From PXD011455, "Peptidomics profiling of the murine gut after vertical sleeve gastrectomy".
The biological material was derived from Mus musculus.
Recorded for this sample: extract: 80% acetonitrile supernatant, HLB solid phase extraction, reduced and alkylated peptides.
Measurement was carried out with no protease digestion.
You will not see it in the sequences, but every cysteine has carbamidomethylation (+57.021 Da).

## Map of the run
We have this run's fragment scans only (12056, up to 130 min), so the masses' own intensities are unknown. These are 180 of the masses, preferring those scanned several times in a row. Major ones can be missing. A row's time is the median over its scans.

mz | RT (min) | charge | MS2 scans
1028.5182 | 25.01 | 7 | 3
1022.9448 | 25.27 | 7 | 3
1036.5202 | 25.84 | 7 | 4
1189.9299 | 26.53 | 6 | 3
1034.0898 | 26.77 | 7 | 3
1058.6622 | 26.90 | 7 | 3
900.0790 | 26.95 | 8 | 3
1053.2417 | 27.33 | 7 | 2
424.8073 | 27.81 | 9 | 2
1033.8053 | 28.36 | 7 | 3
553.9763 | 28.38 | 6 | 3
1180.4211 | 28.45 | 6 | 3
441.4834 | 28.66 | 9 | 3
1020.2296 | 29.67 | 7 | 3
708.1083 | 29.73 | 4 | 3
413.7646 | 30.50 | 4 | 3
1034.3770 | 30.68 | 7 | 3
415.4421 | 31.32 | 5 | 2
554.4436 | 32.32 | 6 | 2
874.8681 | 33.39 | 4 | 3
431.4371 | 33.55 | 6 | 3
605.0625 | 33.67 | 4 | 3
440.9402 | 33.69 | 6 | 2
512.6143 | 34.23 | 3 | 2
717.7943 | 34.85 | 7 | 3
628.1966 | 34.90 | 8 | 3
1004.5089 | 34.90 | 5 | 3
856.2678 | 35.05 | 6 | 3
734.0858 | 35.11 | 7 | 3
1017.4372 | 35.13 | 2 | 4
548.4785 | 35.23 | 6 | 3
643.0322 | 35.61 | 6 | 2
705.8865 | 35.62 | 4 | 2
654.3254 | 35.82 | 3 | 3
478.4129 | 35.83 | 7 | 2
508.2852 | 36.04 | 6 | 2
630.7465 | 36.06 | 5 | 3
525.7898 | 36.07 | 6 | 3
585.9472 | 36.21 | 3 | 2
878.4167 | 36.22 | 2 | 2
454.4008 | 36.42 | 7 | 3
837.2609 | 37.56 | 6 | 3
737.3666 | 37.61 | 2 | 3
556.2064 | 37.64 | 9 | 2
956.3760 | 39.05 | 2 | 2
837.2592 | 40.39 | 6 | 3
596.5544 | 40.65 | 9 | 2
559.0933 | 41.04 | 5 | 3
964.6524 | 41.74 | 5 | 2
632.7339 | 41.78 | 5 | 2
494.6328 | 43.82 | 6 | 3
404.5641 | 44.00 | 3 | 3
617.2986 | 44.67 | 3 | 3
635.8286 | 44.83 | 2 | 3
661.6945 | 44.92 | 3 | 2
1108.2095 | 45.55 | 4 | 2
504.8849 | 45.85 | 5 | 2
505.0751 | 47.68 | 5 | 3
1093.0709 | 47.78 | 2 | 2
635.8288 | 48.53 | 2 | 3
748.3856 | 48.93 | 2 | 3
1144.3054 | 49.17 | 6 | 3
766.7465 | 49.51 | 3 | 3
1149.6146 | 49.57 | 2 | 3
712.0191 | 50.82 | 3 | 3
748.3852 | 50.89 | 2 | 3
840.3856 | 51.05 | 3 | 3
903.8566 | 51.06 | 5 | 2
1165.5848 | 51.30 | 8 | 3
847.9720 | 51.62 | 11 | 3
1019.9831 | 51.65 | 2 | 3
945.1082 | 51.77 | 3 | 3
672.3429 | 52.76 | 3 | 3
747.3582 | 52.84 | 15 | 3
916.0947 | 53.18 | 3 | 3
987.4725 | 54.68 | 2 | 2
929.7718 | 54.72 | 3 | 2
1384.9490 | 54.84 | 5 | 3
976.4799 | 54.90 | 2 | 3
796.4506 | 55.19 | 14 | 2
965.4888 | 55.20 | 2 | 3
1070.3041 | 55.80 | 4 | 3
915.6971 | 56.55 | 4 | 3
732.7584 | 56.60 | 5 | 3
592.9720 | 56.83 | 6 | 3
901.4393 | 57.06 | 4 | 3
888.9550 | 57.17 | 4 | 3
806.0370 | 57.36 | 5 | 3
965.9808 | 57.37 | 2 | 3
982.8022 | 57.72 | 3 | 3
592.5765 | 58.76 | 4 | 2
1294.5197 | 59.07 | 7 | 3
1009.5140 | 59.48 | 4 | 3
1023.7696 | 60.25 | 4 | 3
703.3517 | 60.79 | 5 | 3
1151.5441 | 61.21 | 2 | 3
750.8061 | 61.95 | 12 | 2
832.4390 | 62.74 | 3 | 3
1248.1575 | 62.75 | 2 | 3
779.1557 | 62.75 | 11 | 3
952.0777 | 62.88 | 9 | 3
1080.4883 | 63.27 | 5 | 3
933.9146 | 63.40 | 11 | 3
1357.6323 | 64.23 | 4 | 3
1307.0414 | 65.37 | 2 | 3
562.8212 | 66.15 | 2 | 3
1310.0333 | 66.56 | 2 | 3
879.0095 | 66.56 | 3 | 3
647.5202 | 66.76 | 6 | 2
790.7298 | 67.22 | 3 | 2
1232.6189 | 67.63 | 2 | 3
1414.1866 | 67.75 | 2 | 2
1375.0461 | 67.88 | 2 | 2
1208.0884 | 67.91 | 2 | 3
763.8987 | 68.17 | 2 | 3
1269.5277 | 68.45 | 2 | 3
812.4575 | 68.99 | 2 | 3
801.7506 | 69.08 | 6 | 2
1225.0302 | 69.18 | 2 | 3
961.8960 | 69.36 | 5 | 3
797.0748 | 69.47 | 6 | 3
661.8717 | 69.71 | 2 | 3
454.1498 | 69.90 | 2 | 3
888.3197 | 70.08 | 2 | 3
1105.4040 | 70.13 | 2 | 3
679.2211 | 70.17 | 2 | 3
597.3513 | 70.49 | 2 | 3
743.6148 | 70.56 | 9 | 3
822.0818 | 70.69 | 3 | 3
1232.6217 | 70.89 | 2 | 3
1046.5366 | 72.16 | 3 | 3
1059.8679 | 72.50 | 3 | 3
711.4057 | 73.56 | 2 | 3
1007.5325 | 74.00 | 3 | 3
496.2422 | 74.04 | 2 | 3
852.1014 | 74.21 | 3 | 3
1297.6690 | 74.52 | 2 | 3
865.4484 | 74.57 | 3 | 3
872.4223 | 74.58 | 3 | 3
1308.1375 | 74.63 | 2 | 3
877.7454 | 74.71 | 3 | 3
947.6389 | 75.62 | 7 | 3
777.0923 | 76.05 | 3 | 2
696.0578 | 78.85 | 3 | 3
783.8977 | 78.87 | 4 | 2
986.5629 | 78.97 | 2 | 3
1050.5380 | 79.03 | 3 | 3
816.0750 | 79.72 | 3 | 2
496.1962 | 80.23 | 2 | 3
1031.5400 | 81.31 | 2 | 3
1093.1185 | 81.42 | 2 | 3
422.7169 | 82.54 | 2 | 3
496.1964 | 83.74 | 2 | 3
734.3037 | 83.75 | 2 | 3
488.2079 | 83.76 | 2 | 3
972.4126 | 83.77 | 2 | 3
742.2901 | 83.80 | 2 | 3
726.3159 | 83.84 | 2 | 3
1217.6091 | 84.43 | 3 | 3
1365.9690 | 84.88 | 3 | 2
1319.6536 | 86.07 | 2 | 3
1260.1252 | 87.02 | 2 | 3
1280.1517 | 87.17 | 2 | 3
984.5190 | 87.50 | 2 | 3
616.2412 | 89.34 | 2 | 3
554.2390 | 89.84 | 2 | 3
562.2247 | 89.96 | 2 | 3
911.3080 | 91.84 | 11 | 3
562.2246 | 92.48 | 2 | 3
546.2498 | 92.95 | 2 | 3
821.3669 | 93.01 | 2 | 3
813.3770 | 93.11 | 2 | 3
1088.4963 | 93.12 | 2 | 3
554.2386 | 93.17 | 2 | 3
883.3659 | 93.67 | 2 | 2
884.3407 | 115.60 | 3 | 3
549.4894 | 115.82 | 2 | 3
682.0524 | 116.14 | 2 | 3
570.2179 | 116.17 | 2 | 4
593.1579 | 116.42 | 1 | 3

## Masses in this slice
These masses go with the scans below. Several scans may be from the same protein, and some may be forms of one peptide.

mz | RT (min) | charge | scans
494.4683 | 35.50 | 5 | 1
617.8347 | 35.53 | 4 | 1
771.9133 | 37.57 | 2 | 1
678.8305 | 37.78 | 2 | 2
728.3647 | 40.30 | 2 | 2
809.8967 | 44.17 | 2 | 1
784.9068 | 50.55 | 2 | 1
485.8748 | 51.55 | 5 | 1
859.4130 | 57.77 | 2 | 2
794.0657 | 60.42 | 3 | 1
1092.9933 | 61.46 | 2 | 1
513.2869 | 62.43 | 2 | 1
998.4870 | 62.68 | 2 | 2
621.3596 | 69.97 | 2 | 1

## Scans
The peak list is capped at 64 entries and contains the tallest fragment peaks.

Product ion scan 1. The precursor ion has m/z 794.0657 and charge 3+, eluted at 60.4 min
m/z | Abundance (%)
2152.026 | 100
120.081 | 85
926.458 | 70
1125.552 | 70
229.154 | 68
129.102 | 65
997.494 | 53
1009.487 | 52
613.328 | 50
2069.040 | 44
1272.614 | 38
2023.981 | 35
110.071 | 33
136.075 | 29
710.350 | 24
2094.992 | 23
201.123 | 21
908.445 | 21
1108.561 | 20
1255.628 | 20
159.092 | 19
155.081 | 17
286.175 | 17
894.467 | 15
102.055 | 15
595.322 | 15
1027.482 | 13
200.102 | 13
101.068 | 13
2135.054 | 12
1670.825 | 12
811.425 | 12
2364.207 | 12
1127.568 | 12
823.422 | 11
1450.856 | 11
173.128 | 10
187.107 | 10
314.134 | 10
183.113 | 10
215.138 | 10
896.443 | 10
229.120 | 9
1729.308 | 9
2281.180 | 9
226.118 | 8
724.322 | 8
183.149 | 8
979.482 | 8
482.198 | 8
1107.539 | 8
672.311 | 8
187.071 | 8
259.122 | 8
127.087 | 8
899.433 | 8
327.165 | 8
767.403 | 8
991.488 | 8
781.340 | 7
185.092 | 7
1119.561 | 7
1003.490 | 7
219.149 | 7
Rank 1: EVRLDPTDAQFVDAIHTDAGPI
Confidence: confident, 99%
Ions assigned:
229.154 y2
286.175 y3
710.350 y7
823.422 y8
894.467 y9
1009.487 y10
1108.561 y11
1255.628 y12
229.120 b2
613.328 b5
811.425 b7
926.458 b8
997.494 b9
1125.552 b10
1272.614 b11
1670.825 b15
2023.981 b18
2094.992 b19
2152.026 b20
991.488 y10-18
2135.054 y20-17
595.322 b5-18
908.445 b8-18
979.482 b9-18
1107.539 b10-18
1003.490 b18-18^2
102.055 a1
201.123 a2
127.087 int(GP-28)
155.081 int(GP)
187.071 int(DA)
200.102 int(AQ)
226.118 int(AGP)
314.134 int(DPT)
110.071 immonium H
120.081 immonium F

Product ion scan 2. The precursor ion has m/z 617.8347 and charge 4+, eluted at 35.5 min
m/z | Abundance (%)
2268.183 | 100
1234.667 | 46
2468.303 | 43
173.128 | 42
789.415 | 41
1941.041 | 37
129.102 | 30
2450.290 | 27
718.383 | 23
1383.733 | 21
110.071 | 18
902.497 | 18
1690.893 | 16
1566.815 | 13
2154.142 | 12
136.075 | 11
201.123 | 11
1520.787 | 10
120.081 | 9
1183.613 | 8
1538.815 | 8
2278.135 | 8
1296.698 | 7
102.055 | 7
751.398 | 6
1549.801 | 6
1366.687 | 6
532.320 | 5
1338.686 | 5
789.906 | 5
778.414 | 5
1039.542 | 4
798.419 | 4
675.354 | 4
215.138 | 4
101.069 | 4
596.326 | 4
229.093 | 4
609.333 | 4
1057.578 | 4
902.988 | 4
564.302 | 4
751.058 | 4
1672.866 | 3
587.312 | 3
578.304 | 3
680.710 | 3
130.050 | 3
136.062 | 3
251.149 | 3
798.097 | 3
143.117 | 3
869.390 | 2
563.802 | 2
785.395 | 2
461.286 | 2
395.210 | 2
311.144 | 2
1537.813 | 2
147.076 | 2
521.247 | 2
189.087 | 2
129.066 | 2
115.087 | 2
Rank 1: SLNNVHLIGHSLGSHIAGEAGKRT
Confidence: confident, 99%
Ions assigned:
461.286 y4
532.320 y5
718.383 y7
789.415 y8
395.210 y8^2
902.497 y9
563.802 y11^2
1183.613 y12
1296.698 y13
1383.733 y14
1520.787 y15
1690.893 y17
564.302 y17^3
1941.041 y19
680.710 y20^3
2154.142 y21
2268.183 y22
201.123 b2
778.414 b7
1566.815 b15
102.055 y1-18
1366.687 y14-17
1672.866 y17-18
578.304 b11-17^2
1549.801 b15-17
173.128 a2
1538.815 a15
2468.303 p
101.069 int(AG-28)
129.066 int(AG)
229.093 int(NN)
251.149 int(HL)
110.071 immonium H

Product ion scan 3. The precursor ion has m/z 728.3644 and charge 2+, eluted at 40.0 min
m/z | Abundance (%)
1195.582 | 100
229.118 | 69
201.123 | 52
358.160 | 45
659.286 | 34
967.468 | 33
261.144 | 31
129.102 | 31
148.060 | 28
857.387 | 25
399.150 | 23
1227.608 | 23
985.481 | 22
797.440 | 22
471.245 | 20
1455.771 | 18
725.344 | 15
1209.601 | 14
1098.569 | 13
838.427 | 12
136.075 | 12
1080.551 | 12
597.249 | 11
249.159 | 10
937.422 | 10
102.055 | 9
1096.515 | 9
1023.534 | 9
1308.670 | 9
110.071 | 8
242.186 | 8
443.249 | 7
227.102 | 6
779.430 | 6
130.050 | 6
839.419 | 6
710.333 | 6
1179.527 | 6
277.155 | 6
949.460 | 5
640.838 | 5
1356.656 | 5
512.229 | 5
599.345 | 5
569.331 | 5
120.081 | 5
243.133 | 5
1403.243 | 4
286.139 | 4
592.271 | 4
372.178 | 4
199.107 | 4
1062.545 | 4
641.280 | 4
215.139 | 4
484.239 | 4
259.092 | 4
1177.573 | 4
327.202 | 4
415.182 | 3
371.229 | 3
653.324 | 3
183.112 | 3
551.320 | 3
Rank 1: VEELKPTPEGDLE
Confidence: confident, 99%
Ions assigned:
148.060 y1
261.144 y2
659.286 y6
857.387 y8
985.481 y9
1098.569 y10
1227.608 y11
1356.656 y12
229.118 b2
358.160 b3
471.245 b4
599.345 b5
797.440 b7
1023.534 b9
1080.551 b10
1195.582 b11
1308.670 b12
130.050 y1-18
243.133 y2-18
415.182 y4-18
641.280 y6-18
967.468 y9-18
484.239 y9-18^2
1209.601 y11-18
779.430 b7-18
1062.545 b10-18
1177.573 b11-18
201.123 a2
443.249 a4
199.107 int(PT)
227.102 int(PE)
242.186 int(LK)
259.092 int(EE)
286.139 int(GDL)
327.202 int(KPT)
371.229 int(ELK)
372.178 int(EEL)
399.150 int(PEGD)
597.249 int(PTPEGD)
102.055 immonium E

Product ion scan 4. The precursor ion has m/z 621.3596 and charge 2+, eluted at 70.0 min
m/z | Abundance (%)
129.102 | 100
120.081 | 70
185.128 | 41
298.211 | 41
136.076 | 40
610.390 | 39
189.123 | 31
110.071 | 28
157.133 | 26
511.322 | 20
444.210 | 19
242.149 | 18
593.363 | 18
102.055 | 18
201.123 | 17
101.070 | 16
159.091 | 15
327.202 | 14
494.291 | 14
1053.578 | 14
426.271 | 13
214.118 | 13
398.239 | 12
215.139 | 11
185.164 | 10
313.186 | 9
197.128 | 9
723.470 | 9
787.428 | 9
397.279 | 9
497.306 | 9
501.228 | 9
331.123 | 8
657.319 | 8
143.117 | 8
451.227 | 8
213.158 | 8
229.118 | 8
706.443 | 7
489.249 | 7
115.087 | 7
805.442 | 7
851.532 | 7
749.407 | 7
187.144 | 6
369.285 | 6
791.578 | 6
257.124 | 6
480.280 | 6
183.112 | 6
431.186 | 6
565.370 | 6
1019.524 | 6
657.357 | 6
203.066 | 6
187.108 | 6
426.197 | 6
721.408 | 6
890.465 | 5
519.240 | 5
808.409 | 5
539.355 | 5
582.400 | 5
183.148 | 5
Rank 1: ALLVNVLQSDLG
Confidence: confident, 99%
Ions assigned:
189.123 y2
519.240 y5
185.128 b2
298.211 b3
397.279 b4
511.322 b5
610.390 b6
723.470 b7
851.532 b8
501.228 y5-18
494.291 b5-17
593.363 b6-17
706.443 b7-17
157.133 a2
369.285 a4
313.186 int(VNV)
327.202 int(LVN)
331.123 int(QSD)
426.271 int(LVNV)
444.210 int(LQSD)
101.070 immonium Q

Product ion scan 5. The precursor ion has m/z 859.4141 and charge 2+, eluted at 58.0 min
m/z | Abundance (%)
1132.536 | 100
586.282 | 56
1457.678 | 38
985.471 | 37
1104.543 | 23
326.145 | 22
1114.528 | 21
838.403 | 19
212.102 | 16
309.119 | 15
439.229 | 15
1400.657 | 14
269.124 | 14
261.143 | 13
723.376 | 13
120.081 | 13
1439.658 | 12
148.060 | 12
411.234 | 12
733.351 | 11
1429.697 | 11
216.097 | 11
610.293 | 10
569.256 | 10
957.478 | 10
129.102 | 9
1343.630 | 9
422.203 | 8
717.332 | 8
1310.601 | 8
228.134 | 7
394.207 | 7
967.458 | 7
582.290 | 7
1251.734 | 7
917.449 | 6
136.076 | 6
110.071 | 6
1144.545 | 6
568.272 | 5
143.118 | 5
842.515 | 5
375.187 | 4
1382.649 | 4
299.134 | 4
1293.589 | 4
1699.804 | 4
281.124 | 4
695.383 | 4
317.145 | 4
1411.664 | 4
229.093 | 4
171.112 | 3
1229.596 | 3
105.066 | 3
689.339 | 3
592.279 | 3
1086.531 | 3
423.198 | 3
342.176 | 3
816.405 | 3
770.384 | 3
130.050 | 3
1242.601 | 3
Rank 1: SQTVGHLDFFPNGGIE
Confidence: confident, 99%
Ions assigned:
148.060 y1
261.143 y2
375.187 y4
586.282 y6
733.351 y7
216.097 b2
317.145 b3
610.293 b6
723.376 b7
838.403 b8
985.471 b9
1132.536 b10
1229.596 b11
1343.630 b12
1400.657 b13
1457.678 b14
130.050 y1-18
568.272 y6-18
569.256 y6-17
299.134 b3-18
592.279 b6-18
967.458 b9-18
1114.528 b10-18
1382.649 b13-18
1439.658 b14-18
695.383 a7
957.478 a9
1104.543 a10
143.118 int(GI-28)
171.112 int(GI)
212.102 int(PN)
228.134 int(GGI)
229.093 int(NGG)
269.124 int(PNG)
326.145 int(PNGG)
342.176 int(NGGI)
423.198 int(GHLD)
439.229 int(PNGGI)
110.071 immonium H
120.081 immonium F

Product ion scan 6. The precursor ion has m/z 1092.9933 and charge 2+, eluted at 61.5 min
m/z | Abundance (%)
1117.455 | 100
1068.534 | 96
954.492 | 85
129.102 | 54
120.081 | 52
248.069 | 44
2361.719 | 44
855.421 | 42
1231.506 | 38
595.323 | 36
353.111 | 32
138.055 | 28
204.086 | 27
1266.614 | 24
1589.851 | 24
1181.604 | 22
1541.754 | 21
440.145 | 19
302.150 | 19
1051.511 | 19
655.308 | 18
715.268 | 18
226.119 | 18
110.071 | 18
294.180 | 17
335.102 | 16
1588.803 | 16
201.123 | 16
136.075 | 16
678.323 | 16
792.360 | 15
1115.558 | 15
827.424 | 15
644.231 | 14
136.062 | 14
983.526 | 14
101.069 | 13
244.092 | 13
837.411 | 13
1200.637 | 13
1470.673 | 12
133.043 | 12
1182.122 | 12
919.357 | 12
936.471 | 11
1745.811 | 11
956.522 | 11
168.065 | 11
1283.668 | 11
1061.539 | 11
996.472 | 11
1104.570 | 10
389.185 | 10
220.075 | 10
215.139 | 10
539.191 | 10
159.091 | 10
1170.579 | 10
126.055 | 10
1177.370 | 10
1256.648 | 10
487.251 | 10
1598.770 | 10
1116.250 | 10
Rank 1: KFYTDSIVNPTGFAGFSCSS
Confidence: probable, 90%
Ions assigned:
353.111 y3
440.145 y4
644.231 y6
715.268 y7
919.357 y9
1117.455 y11
1231.506 y12
655.308 b5
855.421 b7
954.492 b8
1068.534 b9
1266.614 b11
1541.754 b14
1598.770 b15
335.102 y3-18
837.411 b7-18
936.471 b8-18
1051.511 b9-17
827.424 a7
201.123 int(SI)
220.075 int(SC-28)
248.069 int(SC)
120.081 immonium F
133.043 immonium C(cam)
136.075 immonium Y

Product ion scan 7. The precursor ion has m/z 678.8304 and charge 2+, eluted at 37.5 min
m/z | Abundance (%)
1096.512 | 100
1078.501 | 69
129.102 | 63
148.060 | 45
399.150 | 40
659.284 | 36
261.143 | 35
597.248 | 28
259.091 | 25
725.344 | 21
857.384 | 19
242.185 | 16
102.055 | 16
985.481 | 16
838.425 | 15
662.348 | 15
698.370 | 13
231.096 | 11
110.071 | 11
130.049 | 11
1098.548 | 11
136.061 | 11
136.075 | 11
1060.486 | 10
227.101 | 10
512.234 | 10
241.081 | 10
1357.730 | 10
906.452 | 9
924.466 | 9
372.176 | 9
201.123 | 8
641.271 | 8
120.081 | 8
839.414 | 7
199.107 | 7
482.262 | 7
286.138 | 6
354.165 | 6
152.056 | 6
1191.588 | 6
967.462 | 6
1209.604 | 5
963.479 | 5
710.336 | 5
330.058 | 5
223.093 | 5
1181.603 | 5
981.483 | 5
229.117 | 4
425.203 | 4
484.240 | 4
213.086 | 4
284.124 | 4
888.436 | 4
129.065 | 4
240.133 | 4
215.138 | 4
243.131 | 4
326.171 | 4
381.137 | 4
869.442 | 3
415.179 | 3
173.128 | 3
Relative to scan 3, the neutral mass is about 99.07 Da lighter. Shared peaks include that scan's y1, y2, y6, y8 and y9. Shifted by that mass: that scan's b3 to 259.091 (b2 here), b4 to 372.176 (b3 here), b7 to 698.370 (b6 here), b9 to 924.466 (b8 here), b10 to 981.483 (b9 here).
Rank 1: EELKPTPEGDLE
Confidence: confident, 99%
Ions assigned:
148.060 y1
261.143 y2
659.284 y6
857.384 y8
985.481 y9
259.091 b2
372.176 b3
698.370 b6
924.466 b8
981.483 b9
1096.512 b10
1209.604 b11
130.049 y1-18
243.131 y2-18
415.179 y4-18
641.271 y6-18
967.462 y9-18
484.240 y9-18^2
241.081 b2-18
354.165 b3-18
482.262 b4-18
906.452 b8-18
963.479 b9-18
1078.501 b10-18
1191.588 b11-18
102.055 a1
231.096 a2
1181.603 a11
199.107 int(PT)
201.123 int(DL-28)
227.101 int(PE)
229.117 int(DL)
242.185 int(LK)
284.124 int(PEG)
286.138 int(GDL)
399.150 int(PEGD)
425.203 int(PTPE)
512.234 int(PEGDL)
597.248 int(PTPEGD)

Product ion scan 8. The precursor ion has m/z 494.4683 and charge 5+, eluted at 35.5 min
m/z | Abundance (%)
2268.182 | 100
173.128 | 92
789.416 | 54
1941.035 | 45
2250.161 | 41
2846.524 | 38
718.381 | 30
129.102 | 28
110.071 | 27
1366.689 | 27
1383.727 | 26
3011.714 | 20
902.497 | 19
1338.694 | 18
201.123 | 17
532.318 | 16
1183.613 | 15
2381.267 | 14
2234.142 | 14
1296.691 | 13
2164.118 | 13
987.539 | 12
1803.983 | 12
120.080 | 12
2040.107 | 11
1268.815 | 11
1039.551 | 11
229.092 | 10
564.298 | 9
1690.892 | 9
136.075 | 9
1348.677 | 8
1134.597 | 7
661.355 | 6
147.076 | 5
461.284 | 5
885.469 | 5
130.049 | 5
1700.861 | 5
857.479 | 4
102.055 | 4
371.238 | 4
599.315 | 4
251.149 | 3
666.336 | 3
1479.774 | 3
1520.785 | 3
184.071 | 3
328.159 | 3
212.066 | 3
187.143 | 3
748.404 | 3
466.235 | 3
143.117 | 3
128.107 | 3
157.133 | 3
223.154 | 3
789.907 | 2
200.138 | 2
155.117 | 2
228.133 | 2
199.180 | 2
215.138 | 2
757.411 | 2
Same neutral mass as scan 2, in a different charge state and at about the same time. Shared peaks include that scan's y12, y13, y14, y15, y17, y17^3, y19 and y22.
Rank 1: SLNNVHLIGHSLGSHIAGEAGKRT
Confidence: confident, 99%
Ions assigned:
461.284 y4
532.318 y5
661.355 y6
718.381 y7
789.416 y8
902.497 y9
1039.551 y10
1183.613 y12
1296.691 y13
1383.727 y14
1520.785 y15
1690.892 y17
564.298 y17^3
1803.983 y18
1941.035 y19
2040.107 y20
2268.182 y22
1134.597 y22^2
2381.267 y23
201.123 b2
102.055 y1-18
885.469 y9-17
1366.689 y14-17
2250.161 y22-18
173.128 a2
200.138 int(LN-28)
223.154 int(HL-28)
228.133 int(LN)
229.092 int(NN)
251.149 int(HL)
328.159 int(NNV)
110.071 immonium H

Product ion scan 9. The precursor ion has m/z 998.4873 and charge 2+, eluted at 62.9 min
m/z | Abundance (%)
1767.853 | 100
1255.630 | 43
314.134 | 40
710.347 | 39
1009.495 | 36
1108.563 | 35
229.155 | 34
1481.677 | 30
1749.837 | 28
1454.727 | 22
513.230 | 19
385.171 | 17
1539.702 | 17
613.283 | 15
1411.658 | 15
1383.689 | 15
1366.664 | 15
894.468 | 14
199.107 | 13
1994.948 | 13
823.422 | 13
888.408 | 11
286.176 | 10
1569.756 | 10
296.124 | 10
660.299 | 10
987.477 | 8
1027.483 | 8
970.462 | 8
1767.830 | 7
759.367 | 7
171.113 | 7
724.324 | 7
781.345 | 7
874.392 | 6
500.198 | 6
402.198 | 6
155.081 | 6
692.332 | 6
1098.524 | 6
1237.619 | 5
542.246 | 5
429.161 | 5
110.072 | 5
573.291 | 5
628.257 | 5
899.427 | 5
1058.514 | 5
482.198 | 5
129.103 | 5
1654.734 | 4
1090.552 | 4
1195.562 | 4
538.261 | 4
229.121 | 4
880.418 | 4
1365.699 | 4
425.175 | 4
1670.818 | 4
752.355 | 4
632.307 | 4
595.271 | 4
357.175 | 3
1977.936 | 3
Relative to scan 1, this peptide measures about 384.22 Da lighter. Shared peaks include scan 1's y2, y3, y7, y9, y10, y11 and y12. Moved by the same mass: scan 1's b8 to 542.246 (b5 here), b9 to 613.283 (b6 here), b11 to 888.408 (b8 here), b20 to 1767.830 (b17 here).
Rank 1: LDPTDAQFVDAIHTDAGPI
Confidence: confident, 99%
Ions assigned:
229.155 y2
286.176 y3
573.291 y6
710.347 y7
894.468 y9
1009.495 y10
1108.563 y11
1255.630 y12
1383.689 y13
1454.727 y14
1569.756 y15
1767.853 y17
229.121 b2
542.246 b5
613.283 b6
888.408 b8
987.477 b9
1767.830 b17
692.332 y7-18
1090.552 y11-18
1237.619 y12-18
1366.664 y13-17
595.271 b6-18
155.081 int(GP)
171.113 int(PT-28)
199.107 int(PT)
296.124 int(DPT-18)
314.134 int(DPT)
385.171 int(PTDA)
425.175 int(HTDA)
429.161 int(DPTD)
513.230 int(PTDAQ)
660.299 int(PTDAQF)
110.072 immonium H

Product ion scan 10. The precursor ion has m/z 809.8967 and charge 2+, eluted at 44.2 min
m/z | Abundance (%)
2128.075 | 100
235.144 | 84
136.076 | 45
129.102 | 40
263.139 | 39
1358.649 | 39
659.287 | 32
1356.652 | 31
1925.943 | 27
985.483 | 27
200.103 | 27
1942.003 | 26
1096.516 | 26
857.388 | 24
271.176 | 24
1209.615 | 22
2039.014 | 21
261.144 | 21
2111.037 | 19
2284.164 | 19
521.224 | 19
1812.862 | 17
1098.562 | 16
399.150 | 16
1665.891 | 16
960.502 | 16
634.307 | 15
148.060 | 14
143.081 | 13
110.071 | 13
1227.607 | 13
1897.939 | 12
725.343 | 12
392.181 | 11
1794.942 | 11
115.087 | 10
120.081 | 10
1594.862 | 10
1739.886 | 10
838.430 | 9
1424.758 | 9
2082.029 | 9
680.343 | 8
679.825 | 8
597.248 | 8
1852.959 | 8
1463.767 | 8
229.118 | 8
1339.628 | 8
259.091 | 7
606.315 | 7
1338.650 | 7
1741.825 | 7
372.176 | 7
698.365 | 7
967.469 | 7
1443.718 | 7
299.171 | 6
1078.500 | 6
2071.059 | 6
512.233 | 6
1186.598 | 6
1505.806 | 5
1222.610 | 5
Against scan 3, this peptide measures about 163.06 Da heavier. The peaks in common include that scan's y1, y2, y6, y8, y9, y10, y11 and y12. Shifted by that mass: scan 3's b2 to 392.181 (b3 here), b3 to 521.224 (b4 here), b4 to 634.307 (b5 here), b7 to 960.502 (b8 here), b9 to 1186.598 (b10 here).
Rank 1: YVEELKPTPEGDLE
Confidence: confident, 99%
Ions assigned:
148.060 y1
261.144 y2
659.287 y6
857.388 y8
985.483 y9
1098.562 y10
1227.607 y11
1356.652 y12
263.139 b2
392.181 b3
521.224 b4
634.307 b5
960.502 b8
1186.598 b10
1358.649 b12
679.825 b12^2
967.469 y9-18
1338.650 y12-18
1339.628 y12-17
235.144 a2
606.315 a5
229.118 int(VE)
259.091 int(EE)
372.176 int(EEL)
399.150 int(PEGD)
512.233 int(PEGDL)
597.248 int(PTPEGD)
136.076 immonium Y

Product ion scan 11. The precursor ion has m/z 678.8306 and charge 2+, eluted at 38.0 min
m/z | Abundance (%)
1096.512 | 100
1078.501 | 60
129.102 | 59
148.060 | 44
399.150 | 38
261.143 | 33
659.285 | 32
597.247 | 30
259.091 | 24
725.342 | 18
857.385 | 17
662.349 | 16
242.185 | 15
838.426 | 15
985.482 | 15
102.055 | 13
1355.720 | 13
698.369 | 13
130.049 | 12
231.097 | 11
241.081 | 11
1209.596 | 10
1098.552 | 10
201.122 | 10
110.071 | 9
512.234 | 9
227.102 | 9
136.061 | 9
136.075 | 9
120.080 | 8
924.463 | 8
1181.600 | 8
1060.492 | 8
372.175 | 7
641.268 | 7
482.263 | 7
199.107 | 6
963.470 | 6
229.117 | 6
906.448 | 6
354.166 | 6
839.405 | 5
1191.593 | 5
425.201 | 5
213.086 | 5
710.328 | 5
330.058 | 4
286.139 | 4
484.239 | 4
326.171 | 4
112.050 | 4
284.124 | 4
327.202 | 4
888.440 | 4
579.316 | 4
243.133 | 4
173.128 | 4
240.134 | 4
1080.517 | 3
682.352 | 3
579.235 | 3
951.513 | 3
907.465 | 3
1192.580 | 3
The same precursor as scan 7. Shared peaks include that scan's b8, b10, b11, y1, y2, y6, y8 and y9.
Rank 1: EELKPTPEGDLE
Confidence: confident, 99%
Ions assigned:
148.060 y1
261.143 y2
659.285 y6
857.385 y8
985.482 y9
259.091 b2
372.175 b3
698.369 b6
924.463 b8
1096.512 b10
1209.596 b11
130.049 y1-18
243.133 y2-18
641.268 y6-18
484.239 y9-18^2
241.081 b2-18
354.166 b3-18
482.263 b4-18
579.316 b5-18
906.448 b8-18
963.470 b9-18
1078.501 b10-18
1191.593 b11-18
102.055 a1
231.097 a2
1181.600 a11
199.107 int(PT)
201.122 int(DL-28)
227.102 int(PE)
229.117 int(DL)
242.185 int(LK)
284.124 int(PEG)
286.139 int(GDL)
327.202 int(KPT)
399.150 int(PEGD)
425.201 int(PTPE)
512.234 int(PEGDL)
597.247 int(PTPEGD)

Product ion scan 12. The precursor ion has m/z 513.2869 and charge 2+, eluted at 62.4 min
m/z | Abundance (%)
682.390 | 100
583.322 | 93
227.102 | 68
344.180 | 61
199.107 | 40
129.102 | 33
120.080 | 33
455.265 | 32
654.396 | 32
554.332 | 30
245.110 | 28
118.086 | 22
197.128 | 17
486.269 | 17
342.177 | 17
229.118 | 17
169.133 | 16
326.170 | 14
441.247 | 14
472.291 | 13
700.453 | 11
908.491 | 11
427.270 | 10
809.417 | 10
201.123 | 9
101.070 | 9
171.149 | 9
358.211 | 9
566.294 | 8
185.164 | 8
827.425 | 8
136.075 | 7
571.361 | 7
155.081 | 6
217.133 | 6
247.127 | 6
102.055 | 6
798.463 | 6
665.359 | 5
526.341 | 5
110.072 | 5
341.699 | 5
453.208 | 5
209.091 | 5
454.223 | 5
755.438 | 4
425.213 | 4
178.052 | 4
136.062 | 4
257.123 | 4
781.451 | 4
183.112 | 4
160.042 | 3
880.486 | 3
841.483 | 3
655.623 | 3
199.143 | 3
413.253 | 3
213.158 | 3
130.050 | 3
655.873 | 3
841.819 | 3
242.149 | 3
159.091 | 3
Rank 1: VPPFLQPEV
Confidence: probable, 95%
Ions assigned:
118.086 y1
247.127 y2
344.180 y3
197.128 b2
441.247 b4
554.332 b5
682.390 b6
908.491 b8
229.118 y2-18
326.170 y3-18
665.359 b6-17
169.133 a2
413.253 a4
526.341 a5
654.396 a6
880.486 a8
342.177 int(PPF)
358.211 int(PFL)
455.265 int(PPFL)
486.269 int(PFLQ)
583.322 int(PPFLQ)
101.070 immonium Q
102.055 immonium E
120.080 immonium F

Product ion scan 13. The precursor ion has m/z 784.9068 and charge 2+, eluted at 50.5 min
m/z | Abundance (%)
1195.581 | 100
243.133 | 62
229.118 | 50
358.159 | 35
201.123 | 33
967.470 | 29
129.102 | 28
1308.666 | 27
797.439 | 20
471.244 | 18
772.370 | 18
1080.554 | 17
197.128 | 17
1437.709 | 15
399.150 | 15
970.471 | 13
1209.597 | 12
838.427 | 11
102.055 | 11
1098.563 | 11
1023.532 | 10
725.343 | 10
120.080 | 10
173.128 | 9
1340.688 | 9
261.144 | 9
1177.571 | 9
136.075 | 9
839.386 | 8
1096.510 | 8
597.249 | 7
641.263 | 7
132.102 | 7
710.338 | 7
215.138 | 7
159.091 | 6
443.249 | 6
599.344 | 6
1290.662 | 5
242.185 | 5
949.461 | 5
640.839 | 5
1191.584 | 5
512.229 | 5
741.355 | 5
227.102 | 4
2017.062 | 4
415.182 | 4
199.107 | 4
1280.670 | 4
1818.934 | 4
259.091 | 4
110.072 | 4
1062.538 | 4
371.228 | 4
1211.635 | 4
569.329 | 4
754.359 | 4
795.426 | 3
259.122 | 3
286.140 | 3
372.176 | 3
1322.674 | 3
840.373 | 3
Relative to scan 3, this peptide measures about 113.08 Da heavier. Shared peaks include scan 3's b2, b3, b4, b7, b9, b10, b11 and b12. Moved by the same mass: scan 3's y1 to 261.144 (y2 here), y6 to 772.370 (y7 here), y8 to 970.471 (y9 here), y9 to 1098.563 (y10 here), y11 to 1340.688 (y12 here).
Rank 1: VEELKPTPEGDLEI
Confidence: confident, 99%
Ions assigned:
132.102 y1
261.144 y2
772.370 y7
970.471 y9
1098.563 y10
1340.688 y12
229.118 b2
358.159 b3
471.244 b4
797.439 b7
1023.532 b9
1080.554 b10
1195.581 b11
1308.666 b12
1437.709 b13
243.133 y2-18
754.359 y7-18
1322.674 y12-18
1062.538 b10-18
1177.571 b11-18
1290.662 b12-18
201.123 a2
443.249 a4
1280.670 a12
199.107 int(PT)
227.102 int(PE)
242.185 int(LK)
259.091 int(EE)
286.140 int(GDL)
371.228 int(ELK)
372.176 int(EEL)
399.150 int(PEGD)
415.182 int(EGDL)
597.249 int(PTPEGD)
102.055 immonium E

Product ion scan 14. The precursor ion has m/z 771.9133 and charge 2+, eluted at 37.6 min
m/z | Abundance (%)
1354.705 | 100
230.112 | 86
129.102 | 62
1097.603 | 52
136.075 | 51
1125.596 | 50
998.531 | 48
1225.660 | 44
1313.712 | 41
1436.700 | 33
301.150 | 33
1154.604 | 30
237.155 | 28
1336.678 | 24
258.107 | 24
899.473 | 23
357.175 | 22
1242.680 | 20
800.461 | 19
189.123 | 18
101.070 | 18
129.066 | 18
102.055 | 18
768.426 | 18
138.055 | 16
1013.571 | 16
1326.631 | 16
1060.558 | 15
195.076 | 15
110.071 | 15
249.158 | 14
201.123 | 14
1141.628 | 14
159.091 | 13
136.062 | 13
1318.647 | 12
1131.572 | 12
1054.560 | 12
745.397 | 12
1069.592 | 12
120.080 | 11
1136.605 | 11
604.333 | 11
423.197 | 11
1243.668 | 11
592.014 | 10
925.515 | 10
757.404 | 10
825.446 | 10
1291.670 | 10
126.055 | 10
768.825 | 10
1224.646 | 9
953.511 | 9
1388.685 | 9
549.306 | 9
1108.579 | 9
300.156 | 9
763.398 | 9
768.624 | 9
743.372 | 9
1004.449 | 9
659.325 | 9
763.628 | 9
Rank 1: TQATQNVRVVGAEVA
Confidence: confident, 99%
Ions assigned:
189.123 y2
800.461 y8
1013.571 y10
1141.628 y11
1242.680 y12
1313.712 y13
230.112 b2
301.150 b3
743.372 b7
899.473 b8
998.531 b9
1097.603 b10
549.306 b10^2
1225.660 b12
1354.705 b13
300.156 y3-18
1136.605 b11-18
604.333 b12-18^2
763.398 p-17^2
129.066 int(GA)
258.107 int(GAE)
357.175 int(VGAE)
101.070 immonium Q
102.055 immonium E

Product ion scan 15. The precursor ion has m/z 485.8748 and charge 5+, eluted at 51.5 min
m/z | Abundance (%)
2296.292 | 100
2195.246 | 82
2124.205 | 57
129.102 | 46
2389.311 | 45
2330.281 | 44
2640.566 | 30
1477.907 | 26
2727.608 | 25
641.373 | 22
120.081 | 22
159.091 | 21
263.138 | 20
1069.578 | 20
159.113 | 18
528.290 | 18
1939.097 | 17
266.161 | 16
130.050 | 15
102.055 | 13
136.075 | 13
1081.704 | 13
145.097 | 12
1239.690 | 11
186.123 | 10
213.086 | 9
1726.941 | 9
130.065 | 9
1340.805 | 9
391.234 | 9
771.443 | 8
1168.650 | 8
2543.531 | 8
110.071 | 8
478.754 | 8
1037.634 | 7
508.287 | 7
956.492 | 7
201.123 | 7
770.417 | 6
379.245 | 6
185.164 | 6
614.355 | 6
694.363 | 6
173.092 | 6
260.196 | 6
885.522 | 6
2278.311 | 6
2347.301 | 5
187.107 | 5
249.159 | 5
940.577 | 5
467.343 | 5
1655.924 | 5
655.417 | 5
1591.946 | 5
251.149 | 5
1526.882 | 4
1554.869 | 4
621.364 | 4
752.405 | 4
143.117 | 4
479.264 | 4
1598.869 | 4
Rank 1: (ac)-STAGKVIKCKAAVLWELHKPF
Confidence: confident, 99%
Ions assigned:
263.138 y2
391.234 y3
528.290 y4
641.373 y5
770.417 y6
956.492 y7
478.754 y7^2
1069.578 y8
1168.650 y9
1239.690 y10
1726.941 y14
1939.097 y16
2124.205 y18
2195.246 y19
2296.292 y20
130.050 b1
1655.924 b15
752.405 y6-18
2278.311 y20-18
213.086 b2-18
102.055 a1
145.097 int(TA-28)
173.092 int(TA)
186.123 int(GK)
251.149 int(LH)
266.161 int(HK)
379.245 int(LHK)
508.287 int(ELHK)
110.071 immonium H
120.081 immonium F
159.091 immonium W

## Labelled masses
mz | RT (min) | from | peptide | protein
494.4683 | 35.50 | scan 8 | SLNNVHLIGHSLGSHIAGEAGKRT | Pnlip
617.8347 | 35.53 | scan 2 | SLNNVHLIGHSLGSHIAGEAGKRT | Pnlip
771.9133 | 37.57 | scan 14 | TQATQNVRVVGAEVA | Pnlip
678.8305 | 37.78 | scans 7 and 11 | EELKPTPEGDLE | LGB of Bos taurus, a contaminant
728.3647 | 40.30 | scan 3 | VEELKPTPEGDLE | LGB of Bos taurus, a contaminant
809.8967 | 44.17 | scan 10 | YVEELKPTPEGDLE | LGB of Bos taurus, a contaminant
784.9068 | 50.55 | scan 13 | VEELKPTPEGDLEI | LGB of Bos taurus, a contaminant
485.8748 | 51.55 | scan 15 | (ac)-STAGKVIKCKAAVLWELHKPF | Adh1
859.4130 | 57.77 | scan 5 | SQTVGHLDFFPNGGIE | Pnlip
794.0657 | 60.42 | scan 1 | EVRLDPTDAQFVDAIHTDAGPI | Pnlip
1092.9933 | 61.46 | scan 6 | KFYTDSIVNPTGFAGFSCSS | Pnlip
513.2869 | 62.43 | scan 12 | VPPFLQPEV | CSN2 of Bos taurus, a contaminant
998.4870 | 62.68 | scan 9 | LDPTDAQFVDAIHTDAGPI | Pnlip
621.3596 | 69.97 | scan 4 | ALLVNVLQSDLG | Pnlip

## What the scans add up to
- Scans 1, 2, 4, 5, 6, 8, 9 and 14: 7 peptides of Pancreatic triacylglycerol lipase (Pnlip, Q6P8U6). These scans cover residues 132-157, 159-182, 205-226, 235-250 and 285-304 of its 465 residues.
- Scans 3, 7, 10, 11 and 13: 4 peptides of Beta-lactoglobulin (LGB, P02754, Bos taurus), a common contaminant. These scans cover residues 58-72 of its 178 residues.